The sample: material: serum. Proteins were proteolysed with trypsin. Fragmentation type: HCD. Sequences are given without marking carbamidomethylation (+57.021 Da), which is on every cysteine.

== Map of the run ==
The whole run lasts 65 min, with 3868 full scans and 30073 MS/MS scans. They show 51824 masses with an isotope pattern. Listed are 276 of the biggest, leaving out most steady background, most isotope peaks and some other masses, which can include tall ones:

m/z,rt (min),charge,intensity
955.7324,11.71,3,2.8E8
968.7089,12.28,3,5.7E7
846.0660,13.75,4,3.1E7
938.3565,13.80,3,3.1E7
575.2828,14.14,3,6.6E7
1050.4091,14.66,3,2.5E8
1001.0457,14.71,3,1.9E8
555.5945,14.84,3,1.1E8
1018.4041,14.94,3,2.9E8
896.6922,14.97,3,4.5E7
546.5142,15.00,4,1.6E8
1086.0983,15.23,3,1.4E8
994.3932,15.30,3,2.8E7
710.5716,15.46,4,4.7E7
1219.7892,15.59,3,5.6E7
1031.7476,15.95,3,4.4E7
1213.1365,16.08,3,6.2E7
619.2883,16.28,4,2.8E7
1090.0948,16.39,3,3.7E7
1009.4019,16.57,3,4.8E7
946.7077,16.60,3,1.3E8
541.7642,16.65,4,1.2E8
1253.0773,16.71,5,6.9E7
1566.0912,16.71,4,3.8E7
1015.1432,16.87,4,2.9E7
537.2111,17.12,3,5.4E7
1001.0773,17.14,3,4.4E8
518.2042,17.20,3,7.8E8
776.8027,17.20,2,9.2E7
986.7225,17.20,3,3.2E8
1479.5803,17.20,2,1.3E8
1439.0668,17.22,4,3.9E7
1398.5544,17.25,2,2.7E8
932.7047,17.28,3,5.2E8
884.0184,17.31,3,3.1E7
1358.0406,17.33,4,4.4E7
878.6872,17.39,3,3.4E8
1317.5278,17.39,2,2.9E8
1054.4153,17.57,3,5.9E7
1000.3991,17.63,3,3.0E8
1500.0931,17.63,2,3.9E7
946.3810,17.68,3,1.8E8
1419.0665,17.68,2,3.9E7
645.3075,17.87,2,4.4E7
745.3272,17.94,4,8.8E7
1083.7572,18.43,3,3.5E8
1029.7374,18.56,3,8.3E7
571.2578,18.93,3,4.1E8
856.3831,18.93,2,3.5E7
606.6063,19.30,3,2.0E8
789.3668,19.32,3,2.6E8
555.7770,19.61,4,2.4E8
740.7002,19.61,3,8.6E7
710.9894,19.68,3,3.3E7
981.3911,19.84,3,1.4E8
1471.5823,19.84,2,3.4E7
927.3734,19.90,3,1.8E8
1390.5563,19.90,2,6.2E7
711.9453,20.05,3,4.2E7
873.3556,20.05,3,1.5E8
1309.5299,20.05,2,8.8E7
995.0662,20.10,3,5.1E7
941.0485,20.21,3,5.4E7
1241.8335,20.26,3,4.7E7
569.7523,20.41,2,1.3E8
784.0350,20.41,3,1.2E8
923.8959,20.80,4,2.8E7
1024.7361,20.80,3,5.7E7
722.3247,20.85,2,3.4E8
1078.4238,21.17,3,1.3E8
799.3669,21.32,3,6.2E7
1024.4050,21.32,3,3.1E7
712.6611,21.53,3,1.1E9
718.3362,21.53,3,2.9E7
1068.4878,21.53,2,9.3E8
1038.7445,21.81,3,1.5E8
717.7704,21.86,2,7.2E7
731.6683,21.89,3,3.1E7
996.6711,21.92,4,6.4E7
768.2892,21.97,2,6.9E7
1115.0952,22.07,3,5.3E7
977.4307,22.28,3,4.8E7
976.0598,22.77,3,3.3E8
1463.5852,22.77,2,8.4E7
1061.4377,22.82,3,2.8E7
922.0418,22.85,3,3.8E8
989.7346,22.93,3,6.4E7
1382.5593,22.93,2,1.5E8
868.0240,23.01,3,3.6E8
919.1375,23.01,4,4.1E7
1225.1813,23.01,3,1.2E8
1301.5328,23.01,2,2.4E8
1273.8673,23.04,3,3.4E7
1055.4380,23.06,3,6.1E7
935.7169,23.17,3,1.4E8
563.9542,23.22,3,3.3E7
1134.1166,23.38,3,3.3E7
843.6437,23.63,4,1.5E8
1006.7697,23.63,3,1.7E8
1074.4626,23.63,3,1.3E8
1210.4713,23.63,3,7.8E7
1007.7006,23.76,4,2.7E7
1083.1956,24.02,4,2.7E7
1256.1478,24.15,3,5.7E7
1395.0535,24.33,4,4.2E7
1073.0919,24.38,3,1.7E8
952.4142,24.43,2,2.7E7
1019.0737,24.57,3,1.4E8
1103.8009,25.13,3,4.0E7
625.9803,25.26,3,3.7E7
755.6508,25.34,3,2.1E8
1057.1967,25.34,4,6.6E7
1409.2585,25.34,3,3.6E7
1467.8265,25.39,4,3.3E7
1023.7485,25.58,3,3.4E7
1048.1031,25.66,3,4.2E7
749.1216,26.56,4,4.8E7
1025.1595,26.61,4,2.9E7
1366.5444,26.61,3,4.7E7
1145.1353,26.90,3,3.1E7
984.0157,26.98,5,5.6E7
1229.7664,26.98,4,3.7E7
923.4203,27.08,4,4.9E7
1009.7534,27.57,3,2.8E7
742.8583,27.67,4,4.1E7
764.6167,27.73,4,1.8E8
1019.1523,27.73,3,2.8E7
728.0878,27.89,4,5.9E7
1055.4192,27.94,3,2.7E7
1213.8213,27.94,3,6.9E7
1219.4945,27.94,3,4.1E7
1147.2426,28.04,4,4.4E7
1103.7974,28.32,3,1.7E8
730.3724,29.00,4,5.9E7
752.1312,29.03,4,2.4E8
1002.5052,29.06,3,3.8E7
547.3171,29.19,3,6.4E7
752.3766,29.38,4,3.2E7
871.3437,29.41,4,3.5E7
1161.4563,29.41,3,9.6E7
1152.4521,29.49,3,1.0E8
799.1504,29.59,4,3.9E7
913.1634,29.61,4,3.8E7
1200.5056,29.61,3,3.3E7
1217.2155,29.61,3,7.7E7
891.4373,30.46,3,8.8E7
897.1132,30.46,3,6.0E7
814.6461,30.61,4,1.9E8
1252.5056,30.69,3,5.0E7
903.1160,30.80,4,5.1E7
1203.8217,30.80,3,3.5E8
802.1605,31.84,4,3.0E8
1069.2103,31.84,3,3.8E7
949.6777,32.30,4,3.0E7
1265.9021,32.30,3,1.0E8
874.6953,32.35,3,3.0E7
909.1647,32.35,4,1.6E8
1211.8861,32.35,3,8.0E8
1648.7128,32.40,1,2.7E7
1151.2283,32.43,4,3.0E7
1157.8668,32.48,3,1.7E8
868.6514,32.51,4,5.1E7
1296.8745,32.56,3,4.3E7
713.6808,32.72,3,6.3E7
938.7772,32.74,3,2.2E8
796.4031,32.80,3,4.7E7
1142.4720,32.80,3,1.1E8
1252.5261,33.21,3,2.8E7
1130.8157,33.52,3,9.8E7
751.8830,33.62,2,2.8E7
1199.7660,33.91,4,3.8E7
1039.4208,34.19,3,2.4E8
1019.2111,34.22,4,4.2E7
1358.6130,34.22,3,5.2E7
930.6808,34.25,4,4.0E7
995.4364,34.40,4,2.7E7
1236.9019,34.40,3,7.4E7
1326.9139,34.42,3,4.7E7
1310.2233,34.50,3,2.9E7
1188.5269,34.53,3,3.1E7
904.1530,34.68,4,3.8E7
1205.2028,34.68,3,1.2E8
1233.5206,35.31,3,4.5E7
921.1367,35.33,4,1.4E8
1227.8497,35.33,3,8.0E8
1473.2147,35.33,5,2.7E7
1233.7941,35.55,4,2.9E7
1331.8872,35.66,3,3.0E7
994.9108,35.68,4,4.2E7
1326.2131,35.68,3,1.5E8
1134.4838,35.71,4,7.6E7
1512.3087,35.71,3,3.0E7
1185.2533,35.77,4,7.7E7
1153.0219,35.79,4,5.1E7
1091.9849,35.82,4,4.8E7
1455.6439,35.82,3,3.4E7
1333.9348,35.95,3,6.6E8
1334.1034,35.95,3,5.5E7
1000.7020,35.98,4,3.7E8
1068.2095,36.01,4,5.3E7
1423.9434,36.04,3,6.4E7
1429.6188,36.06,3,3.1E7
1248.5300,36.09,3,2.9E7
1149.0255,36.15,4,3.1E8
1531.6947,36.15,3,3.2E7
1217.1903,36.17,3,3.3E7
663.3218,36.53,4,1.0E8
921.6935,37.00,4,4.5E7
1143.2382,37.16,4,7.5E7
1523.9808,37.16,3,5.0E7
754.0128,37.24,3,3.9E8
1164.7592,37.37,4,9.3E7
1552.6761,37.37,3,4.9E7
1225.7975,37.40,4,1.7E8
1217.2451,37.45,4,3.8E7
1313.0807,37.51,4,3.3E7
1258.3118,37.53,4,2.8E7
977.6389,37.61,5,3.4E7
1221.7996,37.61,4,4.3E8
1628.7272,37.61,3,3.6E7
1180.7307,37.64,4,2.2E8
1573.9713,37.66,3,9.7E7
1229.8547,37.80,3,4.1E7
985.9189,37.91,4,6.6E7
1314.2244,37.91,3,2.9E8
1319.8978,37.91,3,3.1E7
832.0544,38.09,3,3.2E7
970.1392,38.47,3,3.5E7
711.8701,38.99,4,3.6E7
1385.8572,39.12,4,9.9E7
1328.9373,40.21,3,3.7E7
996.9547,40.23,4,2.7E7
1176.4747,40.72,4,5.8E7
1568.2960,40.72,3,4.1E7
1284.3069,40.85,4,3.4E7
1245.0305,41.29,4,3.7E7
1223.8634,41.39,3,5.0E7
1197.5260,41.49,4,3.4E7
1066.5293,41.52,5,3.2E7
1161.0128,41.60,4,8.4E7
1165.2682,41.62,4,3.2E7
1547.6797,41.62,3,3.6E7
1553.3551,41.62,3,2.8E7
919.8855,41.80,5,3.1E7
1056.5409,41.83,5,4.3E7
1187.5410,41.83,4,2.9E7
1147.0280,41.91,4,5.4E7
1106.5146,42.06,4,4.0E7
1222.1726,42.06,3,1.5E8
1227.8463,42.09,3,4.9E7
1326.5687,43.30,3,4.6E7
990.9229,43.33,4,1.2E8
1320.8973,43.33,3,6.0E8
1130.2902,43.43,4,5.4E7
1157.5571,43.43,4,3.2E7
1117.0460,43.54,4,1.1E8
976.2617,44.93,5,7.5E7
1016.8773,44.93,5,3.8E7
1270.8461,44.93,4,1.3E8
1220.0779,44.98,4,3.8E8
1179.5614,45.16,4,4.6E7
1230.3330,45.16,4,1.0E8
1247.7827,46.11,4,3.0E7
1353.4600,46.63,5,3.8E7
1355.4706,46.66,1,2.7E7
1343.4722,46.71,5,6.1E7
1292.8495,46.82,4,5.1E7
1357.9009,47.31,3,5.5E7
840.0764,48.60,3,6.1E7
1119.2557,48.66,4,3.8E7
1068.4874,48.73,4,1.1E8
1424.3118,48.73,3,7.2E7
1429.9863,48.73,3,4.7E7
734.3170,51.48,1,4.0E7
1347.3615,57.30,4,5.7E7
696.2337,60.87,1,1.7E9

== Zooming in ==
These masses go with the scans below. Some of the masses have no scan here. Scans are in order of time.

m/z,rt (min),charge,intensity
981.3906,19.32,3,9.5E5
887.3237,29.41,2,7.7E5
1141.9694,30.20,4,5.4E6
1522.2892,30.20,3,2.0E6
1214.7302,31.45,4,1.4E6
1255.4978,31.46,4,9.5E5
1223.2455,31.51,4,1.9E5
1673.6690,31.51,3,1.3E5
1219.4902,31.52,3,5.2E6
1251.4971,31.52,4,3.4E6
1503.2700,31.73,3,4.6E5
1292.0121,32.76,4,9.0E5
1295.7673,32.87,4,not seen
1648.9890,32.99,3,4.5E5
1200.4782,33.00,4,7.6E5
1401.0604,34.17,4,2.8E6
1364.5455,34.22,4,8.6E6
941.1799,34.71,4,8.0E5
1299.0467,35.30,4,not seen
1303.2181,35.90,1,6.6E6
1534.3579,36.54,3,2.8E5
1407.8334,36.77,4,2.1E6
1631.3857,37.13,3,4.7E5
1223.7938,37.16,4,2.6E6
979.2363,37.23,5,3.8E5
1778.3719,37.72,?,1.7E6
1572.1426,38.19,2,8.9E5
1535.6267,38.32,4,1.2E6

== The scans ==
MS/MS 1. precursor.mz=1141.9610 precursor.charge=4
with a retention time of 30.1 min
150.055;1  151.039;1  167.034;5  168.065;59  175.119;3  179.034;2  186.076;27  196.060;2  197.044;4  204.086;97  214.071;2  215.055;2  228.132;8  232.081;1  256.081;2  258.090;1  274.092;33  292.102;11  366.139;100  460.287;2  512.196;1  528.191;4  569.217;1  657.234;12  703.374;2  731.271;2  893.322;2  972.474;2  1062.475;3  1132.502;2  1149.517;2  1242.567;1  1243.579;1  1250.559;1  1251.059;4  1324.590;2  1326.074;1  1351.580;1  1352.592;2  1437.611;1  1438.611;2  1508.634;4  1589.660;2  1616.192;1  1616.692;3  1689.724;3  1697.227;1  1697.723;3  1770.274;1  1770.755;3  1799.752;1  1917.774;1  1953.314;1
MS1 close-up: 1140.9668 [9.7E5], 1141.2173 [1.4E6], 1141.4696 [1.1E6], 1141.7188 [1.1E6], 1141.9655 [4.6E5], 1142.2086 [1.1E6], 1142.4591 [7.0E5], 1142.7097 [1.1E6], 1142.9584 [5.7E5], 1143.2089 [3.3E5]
Matched peaks: none
Best match: unknown

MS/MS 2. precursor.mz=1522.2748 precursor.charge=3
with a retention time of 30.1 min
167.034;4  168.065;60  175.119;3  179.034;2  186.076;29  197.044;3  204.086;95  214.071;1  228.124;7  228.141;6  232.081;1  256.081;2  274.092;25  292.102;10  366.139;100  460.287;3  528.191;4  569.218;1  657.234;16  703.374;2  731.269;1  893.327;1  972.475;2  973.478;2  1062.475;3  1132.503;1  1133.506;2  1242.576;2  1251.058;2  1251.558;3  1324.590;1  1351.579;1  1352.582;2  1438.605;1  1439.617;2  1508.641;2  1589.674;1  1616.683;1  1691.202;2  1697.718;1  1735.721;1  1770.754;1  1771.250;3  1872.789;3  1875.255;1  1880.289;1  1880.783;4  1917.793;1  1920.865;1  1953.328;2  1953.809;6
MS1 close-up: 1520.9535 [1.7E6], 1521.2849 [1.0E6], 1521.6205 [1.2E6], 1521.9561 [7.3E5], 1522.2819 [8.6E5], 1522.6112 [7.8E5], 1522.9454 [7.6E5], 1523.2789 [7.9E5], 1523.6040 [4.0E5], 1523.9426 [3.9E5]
Matched peaks: none
Best match: no peptide assigned

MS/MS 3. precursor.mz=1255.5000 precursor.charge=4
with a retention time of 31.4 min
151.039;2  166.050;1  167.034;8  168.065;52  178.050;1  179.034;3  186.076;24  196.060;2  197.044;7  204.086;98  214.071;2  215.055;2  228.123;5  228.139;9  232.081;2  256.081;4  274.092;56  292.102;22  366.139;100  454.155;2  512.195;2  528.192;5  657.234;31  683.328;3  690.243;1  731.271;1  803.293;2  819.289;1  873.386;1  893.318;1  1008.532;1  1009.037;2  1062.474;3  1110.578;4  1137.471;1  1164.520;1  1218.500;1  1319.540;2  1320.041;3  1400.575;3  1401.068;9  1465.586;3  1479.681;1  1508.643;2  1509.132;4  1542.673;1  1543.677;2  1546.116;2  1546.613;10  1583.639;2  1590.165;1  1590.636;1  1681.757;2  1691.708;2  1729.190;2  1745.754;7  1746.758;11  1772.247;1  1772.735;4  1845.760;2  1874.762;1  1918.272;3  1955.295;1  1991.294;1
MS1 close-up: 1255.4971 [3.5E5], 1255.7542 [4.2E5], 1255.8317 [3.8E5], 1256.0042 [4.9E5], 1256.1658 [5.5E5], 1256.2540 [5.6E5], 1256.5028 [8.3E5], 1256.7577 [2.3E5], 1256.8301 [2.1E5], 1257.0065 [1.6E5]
Matched peaks: none
Best match: unassigned

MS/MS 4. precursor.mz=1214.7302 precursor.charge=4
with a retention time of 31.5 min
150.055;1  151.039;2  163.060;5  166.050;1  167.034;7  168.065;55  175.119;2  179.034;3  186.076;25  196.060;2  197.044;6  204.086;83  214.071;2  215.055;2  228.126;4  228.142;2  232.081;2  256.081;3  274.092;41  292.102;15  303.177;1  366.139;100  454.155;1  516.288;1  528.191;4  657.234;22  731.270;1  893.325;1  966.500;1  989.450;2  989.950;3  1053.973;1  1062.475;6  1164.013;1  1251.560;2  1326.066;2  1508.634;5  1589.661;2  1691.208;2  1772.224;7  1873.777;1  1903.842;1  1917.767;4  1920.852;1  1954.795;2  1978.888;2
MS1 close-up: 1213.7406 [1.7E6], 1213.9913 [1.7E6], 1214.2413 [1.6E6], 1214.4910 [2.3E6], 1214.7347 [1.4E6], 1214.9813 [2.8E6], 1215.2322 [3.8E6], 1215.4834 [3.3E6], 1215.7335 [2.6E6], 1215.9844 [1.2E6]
Matched peaks: 175.119 [y1] | 303.177 [y2] | 516.288 [y4] | 966.500 [y8] | 168.065 [HexNAc-2H2O oxonium] | 186.076 [HexNAc-H2O oxonium] | 204.086 [HexNAc oxonium] | 274.092 [NeuAc-H2O oxonium] | 292.102 [NeuAc oxonium] | 366.139 [HexHexNAc oxonium] | 528.191 [Hex2HexNAc oxonium] | 657.234 [HexHexNAcNeuAc oxonium] | 1062.475 [Y1(2+)] | 1164.013 [Y2(2+)] | 1326.066 [Y4(2+)] | 1920.852 [Y0]
Best match: QNQCFYNSSYLNVQR + an N-glycan of composition HexNAc6Hex7NeuAc2 (+2935.037 Da) (site open)
Confidence: probable, 90%
Other candidates: none close

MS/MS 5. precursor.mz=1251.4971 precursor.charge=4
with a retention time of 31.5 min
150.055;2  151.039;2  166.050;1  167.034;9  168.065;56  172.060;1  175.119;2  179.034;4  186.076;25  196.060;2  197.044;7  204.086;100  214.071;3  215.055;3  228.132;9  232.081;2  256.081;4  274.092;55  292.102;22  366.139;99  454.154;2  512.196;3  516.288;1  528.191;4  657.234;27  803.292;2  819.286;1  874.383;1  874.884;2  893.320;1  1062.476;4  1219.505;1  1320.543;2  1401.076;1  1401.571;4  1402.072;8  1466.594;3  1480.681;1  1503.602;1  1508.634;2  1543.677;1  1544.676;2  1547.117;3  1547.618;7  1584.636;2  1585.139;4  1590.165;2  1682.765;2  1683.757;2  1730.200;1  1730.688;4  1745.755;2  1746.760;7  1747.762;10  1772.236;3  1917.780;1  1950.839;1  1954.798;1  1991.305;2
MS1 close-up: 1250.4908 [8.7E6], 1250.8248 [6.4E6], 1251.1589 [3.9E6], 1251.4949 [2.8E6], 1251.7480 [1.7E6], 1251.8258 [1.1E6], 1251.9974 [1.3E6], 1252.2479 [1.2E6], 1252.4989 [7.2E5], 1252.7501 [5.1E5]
Matched peaks: none
Best match: unknown

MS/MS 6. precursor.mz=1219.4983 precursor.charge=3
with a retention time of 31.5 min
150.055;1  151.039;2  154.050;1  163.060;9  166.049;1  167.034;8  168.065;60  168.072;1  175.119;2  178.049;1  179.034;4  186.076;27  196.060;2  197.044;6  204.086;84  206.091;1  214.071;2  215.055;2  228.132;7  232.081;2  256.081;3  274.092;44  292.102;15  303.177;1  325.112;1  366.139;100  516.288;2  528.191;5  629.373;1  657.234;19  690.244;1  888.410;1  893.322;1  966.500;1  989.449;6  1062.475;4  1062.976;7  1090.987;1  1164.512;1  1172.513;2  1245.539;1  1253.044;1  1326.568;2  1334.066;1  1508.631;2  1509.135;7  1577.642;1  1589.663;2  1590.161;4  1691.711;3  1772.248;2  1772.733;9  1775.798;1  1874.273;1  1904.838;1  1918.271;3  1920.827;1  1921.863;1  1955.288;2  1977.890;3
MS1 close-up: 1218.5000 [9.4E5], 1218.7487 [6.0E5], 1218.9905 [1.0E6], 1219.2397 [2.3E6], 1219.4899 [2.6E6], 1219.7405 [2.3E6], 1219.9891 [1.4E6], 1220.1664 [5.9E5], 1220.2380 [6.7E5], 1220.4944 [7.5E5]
Matched peaks: none
Best match: unidentified

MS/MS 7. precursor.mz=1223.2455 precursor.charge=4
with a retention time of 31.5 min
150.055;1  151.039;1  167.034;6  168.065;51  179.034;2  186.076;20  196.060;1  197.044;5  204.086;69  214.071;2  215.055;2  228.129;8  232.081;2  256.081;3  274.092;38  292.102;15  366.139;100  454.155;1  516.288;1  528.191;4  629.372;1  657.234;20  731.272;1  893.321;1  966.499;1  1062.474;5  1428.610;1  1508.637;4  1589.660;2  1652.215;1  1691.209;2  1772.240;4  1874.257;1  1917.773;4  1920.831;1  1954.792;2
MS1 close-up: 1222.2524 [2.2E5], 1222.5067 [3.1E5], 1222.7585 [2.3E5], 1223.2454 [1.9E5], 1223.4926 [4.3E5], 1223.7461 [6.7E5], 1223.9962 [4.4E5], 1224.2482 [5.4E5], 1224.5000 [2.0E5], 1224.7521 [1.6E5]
Matched peaks: 516.288 [y4] | 629.372 [y5] | 966.499 [y8] | 168.065 [HexNAc-2H2O oxonium] | 186.076 [HexNAc-H2O oxonium] | 204.086 [HexNAc oxonium] | 366.139 [HexHexNAc oxonium] | 528.191 [Hex2HexNAc oxonium] | 1062.474 [Y1(2+)] | 1920.831 [Y0]
Best match: QNQCFYNSSYLNVQR with an N-glycan of about 2969 Da, composition not settled
Confidence: probable, 90%
Other candidates: none close

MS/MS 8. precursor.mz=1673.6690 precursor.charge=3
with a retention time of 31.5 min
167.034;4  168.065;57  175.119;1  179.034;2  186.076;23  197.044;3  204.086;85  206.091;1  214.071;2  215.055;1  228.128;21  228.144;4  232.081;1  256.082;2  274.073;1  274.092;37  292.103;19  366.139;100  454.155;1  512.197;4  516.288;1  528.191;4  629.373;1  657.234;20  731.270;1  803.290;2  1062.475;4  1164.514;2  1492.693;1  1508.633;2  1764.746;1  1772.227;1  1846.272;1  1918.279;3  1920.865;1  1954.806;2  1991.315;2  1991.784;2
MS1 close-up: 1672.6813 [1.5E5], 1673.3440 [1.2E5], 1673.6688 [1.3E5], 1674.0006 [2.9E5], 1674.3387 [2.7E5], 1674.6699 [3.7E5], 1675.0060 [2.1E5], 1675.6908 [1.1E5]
Matched peaks: 175.119 [y1] | 516.288 [y4] | 629.373 [y5] | 168.065 [HexNAc-2H2O oxonium] | 186.076 [HexNAc-H2O oxonium] | 204.086 [HexNAc oxonium] | 274.092 [NeuAc-H2O oxonium] | 292.103 [NeuAc oxonium] | 366.139 [HexHexNAc oxonium] | 512.197 [HexHexNAcFuc oxonium] | 528.191 [Hex2HexNAc oxonium] | 657.234 [HexHexNAcNeuAc oxonium] | 1062.475 [Y1(2+)] | 1920.865 [Y0]
Best match: QNQCFYNSSYLNVQR, glycosylated (about 3098 Da of glycan, composition uncertain)
Confidence: probable, 90%
Other candidates: none close

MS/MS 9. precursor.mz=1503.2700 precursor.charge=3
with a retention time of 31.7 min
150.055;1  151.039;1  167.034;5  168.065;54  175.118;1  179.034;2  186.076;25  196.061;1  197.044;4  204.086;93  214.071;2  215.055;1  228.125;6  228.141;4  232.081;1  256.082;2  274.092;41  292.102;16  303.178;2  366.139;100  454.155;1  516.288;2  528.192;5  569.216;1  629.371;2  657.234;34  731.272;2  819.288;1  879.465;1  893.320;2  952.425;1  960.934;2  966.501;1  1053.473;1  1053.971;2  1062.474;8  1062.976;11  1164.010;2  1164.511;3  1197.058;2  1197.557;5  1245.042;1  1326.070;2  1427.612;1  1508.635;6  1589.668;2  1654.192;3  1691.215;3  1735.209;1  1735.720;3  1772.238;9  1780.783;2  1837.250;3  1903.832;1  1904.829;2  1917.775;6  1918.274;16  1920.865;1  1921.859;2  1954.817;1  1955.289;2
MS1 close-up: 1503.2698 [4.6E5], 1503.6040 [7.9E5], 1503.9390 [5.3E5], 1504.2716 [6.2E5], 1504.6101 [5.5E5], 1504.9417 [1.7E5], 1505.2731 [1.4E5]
Matched peaks: 175.118 [y1] | 303.178 [y2] | 516.288 [y4] | 629.371 [y5] | 879.465 [y7] | 966.501 [y8] | 168.065 [HexNAc-2H2O oxonium] | 186.076 [HexNAc-H2O oxonium] | 204.086 [HexNAc oxonium] | 274.092 [NeuAc-H2O oxonium] | 292.102 [NeuAc oxonium] | 366.139 [HexHexNAc oxonium] | 528.192 [Hex2HexNAc oxonium] | 657.234 [HexHexNAcNeuAc oxonium] | 960.934 [Y0(2+)] | 1062.474 [Y1(2+)] | 1164.010 [Y2(2+)] | 1245.042 [Y3(2+)] | 1326.070 [Y4(2+)] | 1920.865 [Y0] | 1062.976 [Y1(2+)+i] | 1164.511 [Y2(2+)+i] | 1921.859 [Y0+i]
Best match: QNQCFYNSSYLNVQR with an N-glycan of about 2587 Da, composition not settled
Confidence: probable, 90%
Other candidates: none close

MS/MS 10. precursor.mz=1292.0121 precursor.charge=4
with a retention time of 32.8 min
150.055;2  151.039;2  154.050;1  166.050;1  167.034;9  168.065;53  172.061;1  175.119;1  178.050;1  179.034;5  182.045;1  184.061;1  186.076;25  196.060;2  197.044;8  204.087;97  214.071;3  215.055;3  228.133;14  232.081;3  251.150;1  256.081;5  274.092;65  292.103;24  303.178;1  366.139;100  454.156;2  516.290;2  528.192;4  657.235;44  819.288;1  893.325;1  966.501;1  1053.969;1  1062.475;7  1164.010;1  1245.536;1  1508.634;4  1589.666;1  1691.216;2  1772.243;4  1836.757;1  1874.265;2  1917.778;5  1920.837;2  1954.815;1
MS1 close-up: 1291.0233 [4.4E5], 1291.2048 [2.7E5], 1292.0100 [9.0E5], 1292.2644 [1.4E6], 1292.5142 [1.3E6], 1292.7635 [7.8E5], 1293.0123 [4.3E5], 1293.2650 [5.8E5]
Matched peaks: 175.119 [y1] | 303.178 [y2] | 516.290 [y4] | 966.501 [y8] | 168.065 [HexNAc-2H2O oxonium] | 186.076 [HexNAc-H2O oxonium] | 204.087 [HexNAc oxonium] | 274.092 [NeuAc-H2O oxonium] | 292.103 [NeuAc oxonium] | 366.139 [HexHexNAc oxonium] | 528.192 [Hex2HexNAc oxonium] | 657.235 [HexHexNAcNeuAc oxonium] | 1062.475 [Y1(2+)] | 1164.010 [Y2(2+)] | 1920.837 [Y0] | 228.133 [internal LN]
Best match: QNQCFYNSSYLNVQR carrying about 3244 Da of N-glycan of unsettled composition
Confidence: probable, 90%
Other candidates: none close

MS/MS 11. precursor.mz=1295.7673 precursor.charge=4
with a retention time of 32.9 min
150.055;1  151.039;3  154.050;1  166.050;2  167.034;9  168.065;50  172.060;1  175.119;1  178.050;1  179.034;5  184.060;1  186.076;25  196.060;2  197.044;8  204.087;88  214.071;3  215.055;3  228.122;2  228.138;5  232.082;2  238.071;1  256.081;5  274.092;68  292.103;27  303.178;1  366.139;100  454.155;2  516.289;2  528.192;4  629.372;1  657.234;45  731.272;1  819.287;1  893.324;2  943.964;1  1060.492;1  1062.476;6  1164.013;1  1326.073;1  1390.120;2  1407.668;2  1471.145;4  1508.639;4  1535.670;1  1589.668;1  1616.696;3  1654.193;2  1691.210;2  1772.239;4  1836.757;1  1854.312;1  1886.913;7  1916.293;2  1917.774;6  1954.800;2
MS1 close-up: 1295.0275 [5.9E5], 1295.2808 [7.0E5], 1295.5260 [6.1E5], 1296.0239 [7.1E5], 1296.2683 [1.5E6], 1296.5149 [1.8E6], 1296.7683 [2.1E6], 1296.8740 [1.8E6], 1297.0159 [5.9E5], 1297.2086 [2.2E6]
Matched peaks: 175.119 [y1] | 303.178 [y2] | 516.289 [y4] | 629.372 [y5] | 168.065 [HexNAc-2H2O oxonium] | 186.076 [HexNAc-H2O oxonium] | 204.087 [HexNAc oxonium] | 274.092 [NeuAc-H2O oxonium] | 292.103 [NeuAc oxonium] | 366.139 [HexHexNAc oxonium] | 528.192 [Hex2HexNAc oxonium] | 657.234 [HexHexNAcNeuAc oxonium] | 1062.476 [Y1(2+)] | 1164.013 [Y2(2+)] | 1326.073 [Y4(2+)]
Best match: QNQCFYNSSYLNVQR plus an N-glycan near 3259 Da; its composition is open
Confidence: probable, 90%
Other candidates: none close

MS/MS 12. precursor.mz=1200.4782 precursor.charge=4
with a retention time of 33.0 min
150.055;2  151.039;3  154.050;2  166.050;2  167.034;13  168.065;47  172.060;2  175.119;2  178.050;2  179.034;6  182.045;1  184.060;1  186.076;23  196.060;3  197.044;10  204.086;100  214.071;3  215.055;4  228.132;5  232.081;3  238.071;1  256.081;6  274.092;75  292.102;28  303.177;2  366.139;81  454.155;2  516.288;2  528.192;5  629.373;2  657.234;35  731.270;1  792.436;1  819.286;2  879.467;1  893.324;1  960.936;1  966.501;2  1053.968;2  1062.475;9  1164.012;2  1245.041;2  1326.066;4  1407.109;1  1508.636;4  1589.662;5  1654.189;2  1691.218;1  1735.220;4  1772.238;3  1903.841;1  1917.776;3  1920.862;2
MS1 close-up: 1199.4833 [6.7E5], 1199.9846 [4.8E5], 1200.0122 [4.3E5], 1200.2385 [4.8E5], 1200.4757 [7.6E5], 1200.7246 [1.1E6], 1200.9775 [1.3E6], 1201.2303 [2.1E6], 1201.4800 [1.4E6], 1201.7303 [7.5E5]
Matched peaks: 175.119 [y1] | 303.177 [y2] | 516.288 [y4] | 629.373 [y5] | 792.436 [y6] | 879.467 [y7] | 966.501 [y8] | 168.065 [HexNAc-2H2O oxonium] | 186.076 [HexNAc-H2O oxonium] | 204.086 [HexNAc oxonium] | 274.092 [NeuAc-H2O oxonium] | 292.102 [NeuAc oxonium] | 366.139 [HexHexNAc oxonium] | 528.192 [Hex2HexNAc oxonium] | 657.234 [HexHexNAcNeuAc oxonium] | 960.936 [Y0(2+)] | 1062.475 [Y1(2+)] | 1164.012 [Y2(2+)] | 1245.041 [Y3(2+)] | 1326.066 [Y4(2+)] | 1920.862 [Y0] | 228.132 [internal LN]
Best match: QNQCFYNSSYLNVQR with an N-glycan of about 2878 Da, composition not settled
Confidence: probable, 90%
Other candidates: none close

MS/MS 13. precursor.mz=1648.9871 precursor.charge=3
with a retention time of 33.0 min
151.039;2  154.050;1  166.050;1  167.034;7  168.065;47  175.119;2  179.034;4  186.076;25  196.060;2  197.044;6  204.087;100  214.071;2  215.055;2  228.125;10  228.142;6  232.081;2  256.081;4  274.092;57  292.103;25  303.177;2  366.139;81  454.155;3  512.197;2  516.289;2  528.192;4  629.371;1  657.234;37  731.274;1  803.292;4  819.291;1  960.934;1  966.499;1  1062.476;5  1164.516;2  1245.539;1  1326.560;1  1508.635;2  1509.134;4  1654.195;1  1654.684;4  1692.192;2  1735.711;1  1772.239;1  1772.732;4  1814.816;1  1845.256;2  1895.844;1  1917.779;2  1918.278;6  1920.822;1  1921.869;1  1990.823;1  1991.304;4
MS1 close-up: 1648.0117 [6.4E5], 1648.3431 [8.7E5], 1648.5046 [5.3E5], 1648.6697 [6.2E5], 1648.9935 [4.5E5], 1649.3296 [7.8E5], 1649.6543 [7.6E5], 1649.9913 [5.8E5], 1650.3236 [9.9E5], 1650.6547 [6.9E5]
Matched peaks: 175.119 [y1] | 303.177 [y2] | 516.289 [y4] | 629.371 [y5] | 966.499 [y8] | 168.065 [HexNAc-2H2O oxonium] | 186.076 [HexNAc-H2O oxonium] | 204.087 [HexNAc oxonium] | 274.092 [NeuAc-H2O oxonium] | 292.103 [NeuAc oxonium] | 366.139 [HexHexNAc oxonium] | 512.197 [HexHexNAcFuc oxonium] | 528.192 [Hex2HexNAc oxonium] | 657.234 [HexHexNAcNeuAc oxonium] | 960.934 [Y0(2+)] | 1062.476 [Y1(2+)]
Best match: QNQCFYNSSYLNVQR with an N-glycan of about 3024 Da, composition not settled
Confidence: probable, 90%
Other candidates: none close

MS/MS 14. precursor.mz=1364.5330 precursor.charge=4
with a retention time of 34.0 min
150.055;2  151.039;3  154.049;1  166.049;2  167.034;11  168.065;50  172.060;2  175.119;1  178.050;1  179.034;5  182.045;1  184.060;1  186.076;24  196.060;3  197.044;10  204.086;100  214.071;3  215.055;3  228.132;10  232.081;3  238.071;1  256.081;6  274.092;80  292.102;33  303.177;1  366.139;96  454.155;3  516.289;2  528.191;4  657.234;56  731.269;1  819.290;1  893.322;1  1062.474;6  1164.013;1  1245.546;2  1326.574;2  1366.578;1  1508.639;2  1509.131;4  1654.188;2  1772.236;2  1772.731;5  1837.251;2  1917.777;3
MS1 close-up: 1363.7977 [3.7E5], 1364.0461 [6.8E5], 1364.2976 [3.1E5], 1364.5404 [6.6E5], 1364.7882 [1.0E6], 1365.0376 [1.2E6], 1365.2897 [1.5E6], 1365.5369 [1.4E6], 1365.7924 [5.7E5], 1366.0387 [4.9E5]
Matched peaks: 175.119 [y1] | 303.177 [y2] | 516.289 [y4] | 168.065 [HexNAc-2H2O oxonium] | 186.076 [HexNAc-H2O oxonium] | 204.086 [HexNAc oxonium] | 274.092 [NeuAc-H2O oxonium] | 292.102 [NeuAc oxonium] | 366.139 [HexHexNAc oxonium] | 528.191 [Hex2HexNAc oxonium] | 657.234 [HexHexNAcNeuAc oxonium] | 1062.474 [Y1(2+)] | 1164.013 [Y2(2+)] | 228.132 [internal LN]
Best match: QNQCFYNSSYLNVQR with an N-glycan of about 3534 Da, composition not settled
Confidence: probable, 90%
Other candidates: none close

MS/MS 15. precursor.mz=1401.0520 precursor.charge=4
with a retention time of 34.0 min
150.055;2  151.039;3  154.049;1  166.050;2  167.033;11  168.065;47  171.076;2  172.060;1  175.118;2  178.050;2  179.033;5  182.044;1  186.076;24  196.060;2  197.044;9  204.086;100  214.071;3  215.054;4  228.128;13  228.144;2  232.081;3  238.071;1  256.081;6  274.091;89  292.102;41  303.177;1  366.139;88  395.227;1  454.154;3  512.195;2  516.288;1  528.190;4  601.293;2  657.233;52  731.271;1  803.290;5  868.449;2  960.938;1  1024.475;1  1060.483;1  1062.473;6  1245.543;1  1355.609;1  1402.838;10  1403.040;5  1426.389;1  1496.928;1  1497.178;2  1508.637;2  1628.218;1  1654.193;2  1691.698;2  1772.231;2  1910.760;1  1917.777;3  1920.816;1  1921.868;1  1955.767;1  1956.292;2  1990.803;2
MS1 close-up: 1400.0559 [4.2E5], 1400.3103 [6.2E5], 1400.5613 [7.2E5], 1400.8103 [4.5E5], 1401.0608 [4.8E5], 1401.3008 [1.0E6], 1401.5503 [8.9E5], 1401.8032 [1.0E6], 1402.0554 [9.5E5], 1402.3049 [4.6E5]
Matched peaks: 175.118 [y1] | 303.177 [y2] | 516.288 [y4] | 168.065 [HexNAc-2H2O oxonium] | 186.076 [HexNAc-H2O oxonium] | 204.086 [HexNAc oxonium] | 274.091 [NeuAc-H2O oxonium] | 292.102 [NeuAc oxonium] | 366.139 [HexHexNAc oxonium] | 512.195 [HexHexNAcFuc oxonium] | 528.190 [Hex2HexNAc oxonium] | 657.233 [HexHexNAcNeuAc oxonium] | 960.938 [Y0(2+)] | 1062.473 [Y1(2+)]
Best match: QNQCFYNSSYLNVQR carrying about 3680 Da of N-glycan of unsettled composition
Confidence: probable, 90%
Other candidates: none close

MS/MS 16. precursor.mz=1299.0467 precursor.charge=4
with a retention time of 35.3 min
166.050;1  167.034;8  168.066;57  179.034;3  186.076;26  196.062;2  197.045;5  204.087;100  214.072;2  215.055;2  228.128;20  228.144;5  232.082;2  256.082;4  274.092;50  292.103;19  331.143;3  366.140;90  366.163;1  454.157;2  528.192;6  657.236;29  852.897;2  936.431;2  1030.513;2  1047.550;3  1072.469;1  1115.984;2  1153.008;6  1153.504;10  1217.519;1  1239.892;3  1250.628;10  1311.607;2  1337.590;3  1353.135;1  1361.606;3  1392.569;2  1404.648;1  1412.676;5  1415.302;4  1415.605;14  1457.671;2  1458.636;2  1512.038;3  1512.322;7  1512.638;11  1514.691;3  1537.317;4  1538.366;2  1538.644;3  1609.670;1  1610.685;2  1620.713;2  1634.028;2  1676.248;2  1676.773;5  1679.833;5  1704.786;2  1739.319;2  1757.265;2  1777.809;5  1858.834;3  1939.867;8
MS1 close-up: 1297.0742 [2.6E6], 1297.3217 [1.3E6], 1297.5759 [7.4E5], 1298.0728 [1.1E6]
Matched peaks: none
Best match: none found

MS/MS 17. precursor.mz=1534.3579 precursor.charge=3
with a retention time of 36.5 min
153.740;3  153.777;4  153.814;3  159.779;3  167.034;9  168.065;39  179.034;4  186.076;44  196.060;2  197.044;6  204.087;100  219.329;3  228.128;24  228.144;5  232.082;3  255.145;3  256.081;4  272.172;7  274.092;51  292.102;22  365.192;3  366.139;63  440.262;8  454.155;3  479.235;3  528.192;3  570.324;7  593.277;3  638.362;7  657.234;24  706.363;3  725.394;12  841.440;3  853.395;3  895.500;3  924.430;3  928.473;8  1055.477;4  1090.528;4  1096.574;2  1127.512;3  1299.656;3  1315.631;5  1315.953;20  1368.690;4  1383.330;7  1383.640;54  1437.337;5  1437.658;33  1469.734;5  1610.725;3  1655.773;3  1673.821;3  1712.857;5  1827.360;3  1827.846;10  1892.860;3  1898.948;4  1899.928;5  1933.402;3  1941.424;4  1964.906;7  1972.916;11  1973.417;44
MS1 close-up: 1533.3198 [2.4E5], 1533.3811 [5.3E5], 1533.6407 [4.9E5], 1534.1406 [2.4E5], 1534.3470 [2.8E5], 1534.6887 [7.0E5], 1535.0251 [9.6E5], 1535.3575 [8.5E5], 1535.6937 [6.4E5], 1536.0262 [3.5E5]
Matched peaks: 272.172 [y2] | 440.262 [y4] | 638.362 [y6] | 725.394 [y7] | 895.500 [y9] | 1096.574 [y11] | 1368.690 [y14] | 1469.734 [y15] | 1712.857 [y18] | 1898.948 [y19] | 365.192 [b4] | 479.235 [b5] | 593.277 [b6] | 706.363 [b7] | 853.395 [b8] | 924.430 [b9] | 1055.477 [b10] | 1610.725 [b31(2+)] | 255.145 [y2-NH3] | 168.065 [HexNAc-2H2O oxonium] | 186.076 [HexNAc-H2O oxonium] | 204.087 [HexNAc oxonium] | 274.092 [NeuAc-H2O oxonium] | 292.102 [NeuAc oxonium] | 366.139 [HexHexNAc oxonium] | 657.234 [HexHexNAcNeuAc oxonium] | 1972.916 [Y0(2+)] | 1973.417 [Y0(2+)+i]
Best match: GVAHNNLM(+15.99)AMAQETGDNLYWGSVTGSQSNAVSPTPAPR + O-linked sugar of composition HexNAc1Hex1NeuAc1 (+656.228 Da) (site open)
Confidence: probable, 90%
Other candidates: none close

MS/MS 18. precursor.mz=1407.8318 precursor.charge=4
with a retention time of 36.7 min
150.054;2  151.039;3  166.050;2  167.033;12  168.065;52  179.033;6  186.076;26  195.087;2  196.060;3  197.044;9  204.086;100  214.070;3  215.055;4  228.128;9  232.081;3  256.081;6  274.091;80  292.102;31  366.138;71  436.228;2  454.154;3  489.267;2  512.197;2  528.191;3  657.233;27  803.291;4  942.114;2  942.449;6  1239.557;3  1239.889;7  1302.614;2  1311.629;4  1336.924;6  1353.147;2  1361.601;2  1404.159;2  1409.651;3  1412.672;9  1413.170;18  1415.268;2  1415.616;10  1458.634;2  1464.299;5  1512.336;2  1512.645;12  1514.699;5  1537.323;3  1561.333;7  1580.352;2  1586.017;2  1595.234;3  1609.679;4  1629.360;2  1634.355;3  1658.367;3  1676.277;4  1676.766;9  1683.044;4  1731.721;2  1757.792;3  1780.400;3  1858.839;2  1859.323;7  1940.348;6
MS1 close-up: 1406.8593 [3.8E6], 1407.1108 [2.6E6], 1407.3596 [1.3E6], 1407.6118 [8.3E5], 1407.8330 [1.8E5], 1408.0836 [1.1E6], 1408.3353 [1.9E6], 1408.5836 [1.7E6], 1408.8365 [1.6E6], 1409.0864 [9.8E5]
Matched peaks: none
Best match: unknown

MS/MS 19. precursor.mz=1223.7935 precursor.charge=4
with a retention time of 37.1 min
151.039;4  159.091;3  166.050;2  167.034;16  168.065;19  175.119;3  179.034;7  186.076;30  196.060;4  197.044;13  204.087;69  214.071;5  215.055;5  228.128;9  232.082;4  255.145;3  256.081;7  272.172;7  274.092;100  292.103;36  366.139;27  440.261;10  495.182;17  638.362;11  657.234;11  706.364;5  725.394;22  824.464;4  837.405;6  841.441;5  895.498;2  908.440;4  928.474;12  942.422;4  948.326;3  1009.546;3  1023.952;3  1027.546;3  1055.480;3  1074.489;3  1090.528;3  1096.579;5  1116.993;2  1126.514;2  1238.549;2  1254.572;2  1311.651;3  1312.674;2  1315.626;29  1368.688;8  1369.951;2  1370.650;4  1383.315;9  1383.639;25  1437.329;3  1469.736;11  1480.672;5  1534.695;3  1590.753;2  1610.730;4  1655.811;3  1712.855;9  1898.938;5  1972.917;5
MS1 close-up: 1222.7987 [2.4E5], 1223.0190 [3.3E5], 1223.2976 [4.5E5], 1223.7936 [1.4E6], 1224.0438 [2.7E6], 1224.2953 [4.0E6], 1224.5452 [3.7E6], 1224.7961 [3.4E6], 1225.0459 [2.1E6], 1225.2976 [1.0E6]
Matched peaks: 175.119 [y1] | 272.172 [y2] | 440.261 [y4] | 638.362 [y6] | 725.394 [y7] | 824.464 [y8] | 895.498 [y9] | 1009.546 [y10] | 1096.579 [y11] | 1368.688 [y14] | 1469.736 [y15] | 1712.855 [y18] | 1898.938 [y19] | 706.364 [b7] | 837.405 [b8] | 908.440 [b9] | 1055.480 [b10] | 1126.514 [b11] | 1254.572 [b12] | 942.422 [b18(2+)] | 1023.952 [b19(2+)] | 1116.993 [b20(2+)] | 1238.549 [b23(2+)] | 1610.730 [b31(2+)] | 255.145 [y2-NH3] | 168.065 [HexNAc-2H2O oxonium] | 186.076 [HexNAc-H2O oxonium] | 204.087 [HexNAc oxonium] | 274.092 [NeuAc-H2O oxonium] | 292.103 [NeuAc oxonium] | 366.139 [HexHexNAc oxonium] | 657.234 [HexHexNAcNeuAc oxonium] | 1315.626 [Y0(3+)] | 1383.315 [Y1(3+)] | 1972.917 [Y0(2+)] | 159.091 [imm(W)] | 1383.639 [Y1(3+)+i]
Best match: GVAHNNLMAM(+15.99)AQETGDNLYWGSVTGSQSNAVSPTPAPR and O-linked sugar of composition HexNAc1Hex1NeuAc2 (+947.323 Da), position not fixed by the fragments
Confidence: probable, 90%
Other candidates: none close

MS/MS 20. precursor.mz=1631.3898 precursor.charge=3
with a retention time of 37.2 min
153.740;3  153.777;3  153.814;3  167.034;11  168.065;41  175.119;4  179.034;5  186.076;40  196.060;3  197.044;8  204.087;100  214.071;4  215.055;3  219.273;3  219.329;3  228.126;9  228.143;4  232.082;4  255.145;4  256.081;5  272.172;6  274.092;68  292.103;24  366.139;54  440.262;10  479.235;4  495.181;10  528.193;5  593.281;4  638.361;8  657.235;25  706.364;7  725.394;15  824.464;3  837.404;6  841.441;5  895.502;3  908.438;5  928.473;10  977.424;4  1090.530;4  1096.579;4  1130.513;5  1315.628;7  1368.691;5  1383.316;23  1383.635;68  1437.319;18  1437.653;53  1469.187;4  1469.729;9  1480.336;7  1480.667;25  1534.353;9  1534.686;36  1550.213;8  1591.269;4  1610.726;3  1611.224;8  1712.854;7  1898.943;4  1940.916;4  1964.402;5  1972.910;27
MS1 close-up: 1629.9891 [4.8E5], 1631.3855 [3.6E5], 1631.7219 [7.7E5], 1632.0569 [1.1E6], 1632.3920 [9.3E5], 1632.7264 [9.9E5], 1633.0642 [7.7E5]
Matched peaks: 175.119 [y1] | 272.172 [y2] | 440.262 [y4] | 638.361 [y6] | 725.394 [y7] | 824.464 [y8] | 895.502 [y9] | 1096.579 [y11] | 1368.691 [y14] | 1469.729 [y15] | 1712.854 [y18] | 1898.943 [y19] | 479.235 [b5] | 593.281 [b6] | 706.364 [b7] | 837.404 [b8] | 908.438 [b9] | 1610.726 [b31(2+)] | 255.145 [y2-NH3] | 1611.224 [y31-H2O(2+)] | 168.065 [HexNAc-2H2O oxonium] | 186.076 [HexNAc-H2O oxonium] | 204.087 [HexNAc oxonium] | 274.092 [NeuAc-H2O oxonium] | 292.103 [NeuAc oxonium] | 366.139 [HexHexNAc oxonium] | 657.235 [HexHexNAcNeuAc oxonium] | 1315.628 [Y0(3+)] | 1383.316 [Y1(3+)] | 1972.910 [Y0(2+)]
Best match: GVAHNNLMAM(+15.99)AQETGDNLYWGSVTGSQSNAVSPTPAPR + O-linked sugar of composition HexNAc1Hex1NeuAc2 (+947.323 Da) (site open)
Confidence: probable, 90%
Other candidates: none close

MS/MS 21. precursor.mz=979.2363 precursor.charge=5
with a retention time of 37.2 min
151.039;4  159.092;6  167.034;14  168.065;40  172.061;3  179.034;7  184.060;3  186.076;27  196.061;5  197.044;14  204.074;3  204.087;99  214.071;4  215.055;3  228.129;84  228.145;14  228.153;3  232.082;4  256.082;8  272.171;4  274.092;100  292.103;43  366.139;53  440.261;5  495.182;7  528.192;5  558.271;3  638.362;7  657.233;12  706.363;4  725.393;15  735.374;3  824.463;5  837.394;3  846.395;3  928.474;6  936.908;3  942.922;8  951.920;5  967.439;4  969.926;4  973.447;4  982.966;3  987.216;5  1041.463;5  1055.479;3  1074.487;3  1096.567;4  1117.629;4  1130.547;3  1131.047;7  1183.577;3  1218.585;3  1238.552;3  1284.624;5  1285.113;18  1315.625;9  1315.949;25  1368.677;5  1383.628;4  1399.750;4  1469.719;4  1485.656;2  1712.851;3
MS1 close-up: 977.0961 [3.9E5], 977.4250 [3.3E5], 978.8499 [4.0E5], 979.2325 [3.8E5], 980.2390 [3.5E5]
Matched peaks: none
Best match: no confident match

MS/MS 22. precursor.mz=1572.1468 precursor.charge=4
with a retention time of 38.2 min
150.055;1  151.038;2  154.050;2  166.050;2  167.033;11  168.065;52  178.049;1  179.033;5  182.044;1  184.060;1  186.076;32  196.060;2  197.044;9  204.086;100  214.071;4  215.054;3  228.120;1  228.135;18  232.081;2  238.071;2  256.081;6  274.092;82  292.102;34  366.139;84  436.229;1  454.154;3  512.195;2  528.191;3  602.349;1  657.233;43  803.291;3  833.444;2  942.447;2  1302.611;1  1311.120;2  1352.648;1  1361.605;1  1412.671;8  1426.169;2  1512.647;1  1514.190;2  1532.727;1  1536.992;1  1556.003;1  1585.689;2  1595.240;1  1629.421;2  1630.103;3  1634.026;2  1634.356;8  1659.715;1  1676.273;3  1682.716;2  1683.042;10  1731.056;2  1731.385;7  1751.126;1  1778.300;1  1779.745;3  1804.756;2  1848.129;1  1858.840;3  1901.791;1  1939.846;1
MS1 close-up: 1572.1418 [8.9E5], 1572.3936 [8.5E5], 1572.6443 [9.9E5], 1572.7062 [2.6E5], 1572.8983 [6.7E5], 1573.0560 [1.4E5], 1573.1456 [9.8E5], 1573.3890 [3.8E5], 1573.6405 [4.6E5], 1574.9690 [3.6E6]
Matched peaks: none
Best match: none found

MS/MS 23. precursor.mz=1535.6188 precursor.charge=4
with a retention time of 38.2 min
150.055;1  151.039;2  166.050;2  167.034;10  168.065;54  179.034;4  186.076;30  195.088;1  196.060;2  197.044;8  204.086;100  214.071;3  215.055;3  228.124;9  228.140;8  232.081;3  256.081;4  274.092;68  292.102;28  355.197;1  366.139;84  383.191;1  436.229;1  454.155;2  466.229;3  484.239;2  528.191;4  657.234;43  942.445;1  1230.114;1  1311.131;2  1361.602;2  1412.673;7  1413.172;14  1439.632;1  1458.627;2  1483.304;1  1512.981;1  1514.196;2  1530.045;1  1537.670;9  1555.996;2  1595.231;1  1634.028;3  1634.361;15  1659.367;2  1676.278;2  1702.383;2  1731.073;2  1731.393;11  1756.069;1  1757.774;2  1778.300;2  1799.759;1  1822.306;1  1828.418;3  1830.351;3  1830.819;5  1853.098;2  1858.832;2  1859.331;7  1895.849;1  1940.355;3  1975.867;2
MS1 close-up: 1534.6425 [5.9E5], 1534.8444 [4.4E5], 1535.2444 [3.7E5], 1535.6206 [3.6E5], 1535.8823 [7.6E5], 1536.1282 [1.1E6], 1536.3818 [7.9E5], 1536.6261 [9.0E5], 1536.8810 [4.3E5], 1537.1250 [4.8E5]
Matched peaks: none
Best match: no confident match

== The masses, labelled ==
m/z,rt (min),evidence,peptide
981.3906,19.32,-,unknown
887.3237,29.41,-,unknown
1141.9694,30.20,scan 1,unknown
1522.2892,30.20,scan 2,unknown
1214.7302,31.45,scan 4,QNQCFYNSSYLNVQR with an N-glycan of composition HexNAc6Hex7NeuAc2 (+2935.037 Da) (unlocalised)
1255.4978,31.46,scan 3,unknown
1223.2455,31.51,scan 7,QNQCFYNSSYLNVQR carrying about 2969 Da of N-glycan of unsettled composition
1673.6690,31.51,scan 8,"QNQCFYNSSYLNVQR with an N-glycan of about 3098 Da, composition not settled"
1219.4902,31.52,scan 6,unknown
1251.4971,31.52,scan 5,unknown
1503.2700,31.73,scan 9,"QNQCFYNSSYLNVQR, glycosylated (about 2587 Da of glycan, composition uncertain)"
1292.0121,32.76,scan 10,QNQCFYNSSYLNVQR carrying about 3244 Da of N-glycan of unsettled composition
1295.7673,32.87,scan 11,QNQCFYNSSYLNVQR plus an N-glycan near 3259 Da; its composition is open
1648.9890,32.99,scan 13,QNQCFYNSSYLNVQR plus an N-glycan near 3024 Da; its composition is open
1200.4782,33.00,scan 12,"QNQCFYNSSYLNVQR with an N-glycan of about 2878 Da, composition not settled"
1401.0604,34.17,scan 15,"QNQCFYNSSYLNVQR with an N-glycan of about 3680 Da, composition not settled"
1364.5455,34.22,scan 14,QNQCFYNSSYLNVQR plus an N-glycan near 3534 Da; its composition is open
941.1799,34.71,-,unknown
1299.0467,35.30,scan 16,unknown
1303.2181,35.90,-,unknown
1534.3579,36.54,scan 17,GVAHNNLM(+15.99)AMAQETGDNLYWGSVTGSQSNAVSPTPAPR with O-linked sugar of composition HexNAc1Hex1NeuAc1 (+656.228 Da) (unlocalised)
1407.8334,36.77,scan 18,unknown
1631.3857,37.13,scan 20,"GVAHNNLMAM(+15.99)AQETGDNLYWGSVTGSQSNAVSPTPAPR and O-linked sugar of composition HexNAc1Hex1NeuAc2 (+947.323 Da), position not fixed by the fragments"
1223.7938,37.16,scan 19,"GVAHNNLMAM(+15.99)AQETGDNLYWGSVTGSQSNAVSPTPAPR and O-linked sugar of composition HexNAc1Hex1NeuAc2 (+947.323 Da), position not fixed by the fragments"
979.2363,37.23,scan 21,unknown
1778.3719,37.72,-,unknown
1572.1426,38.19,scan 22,unknown
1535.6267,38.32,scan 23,unknown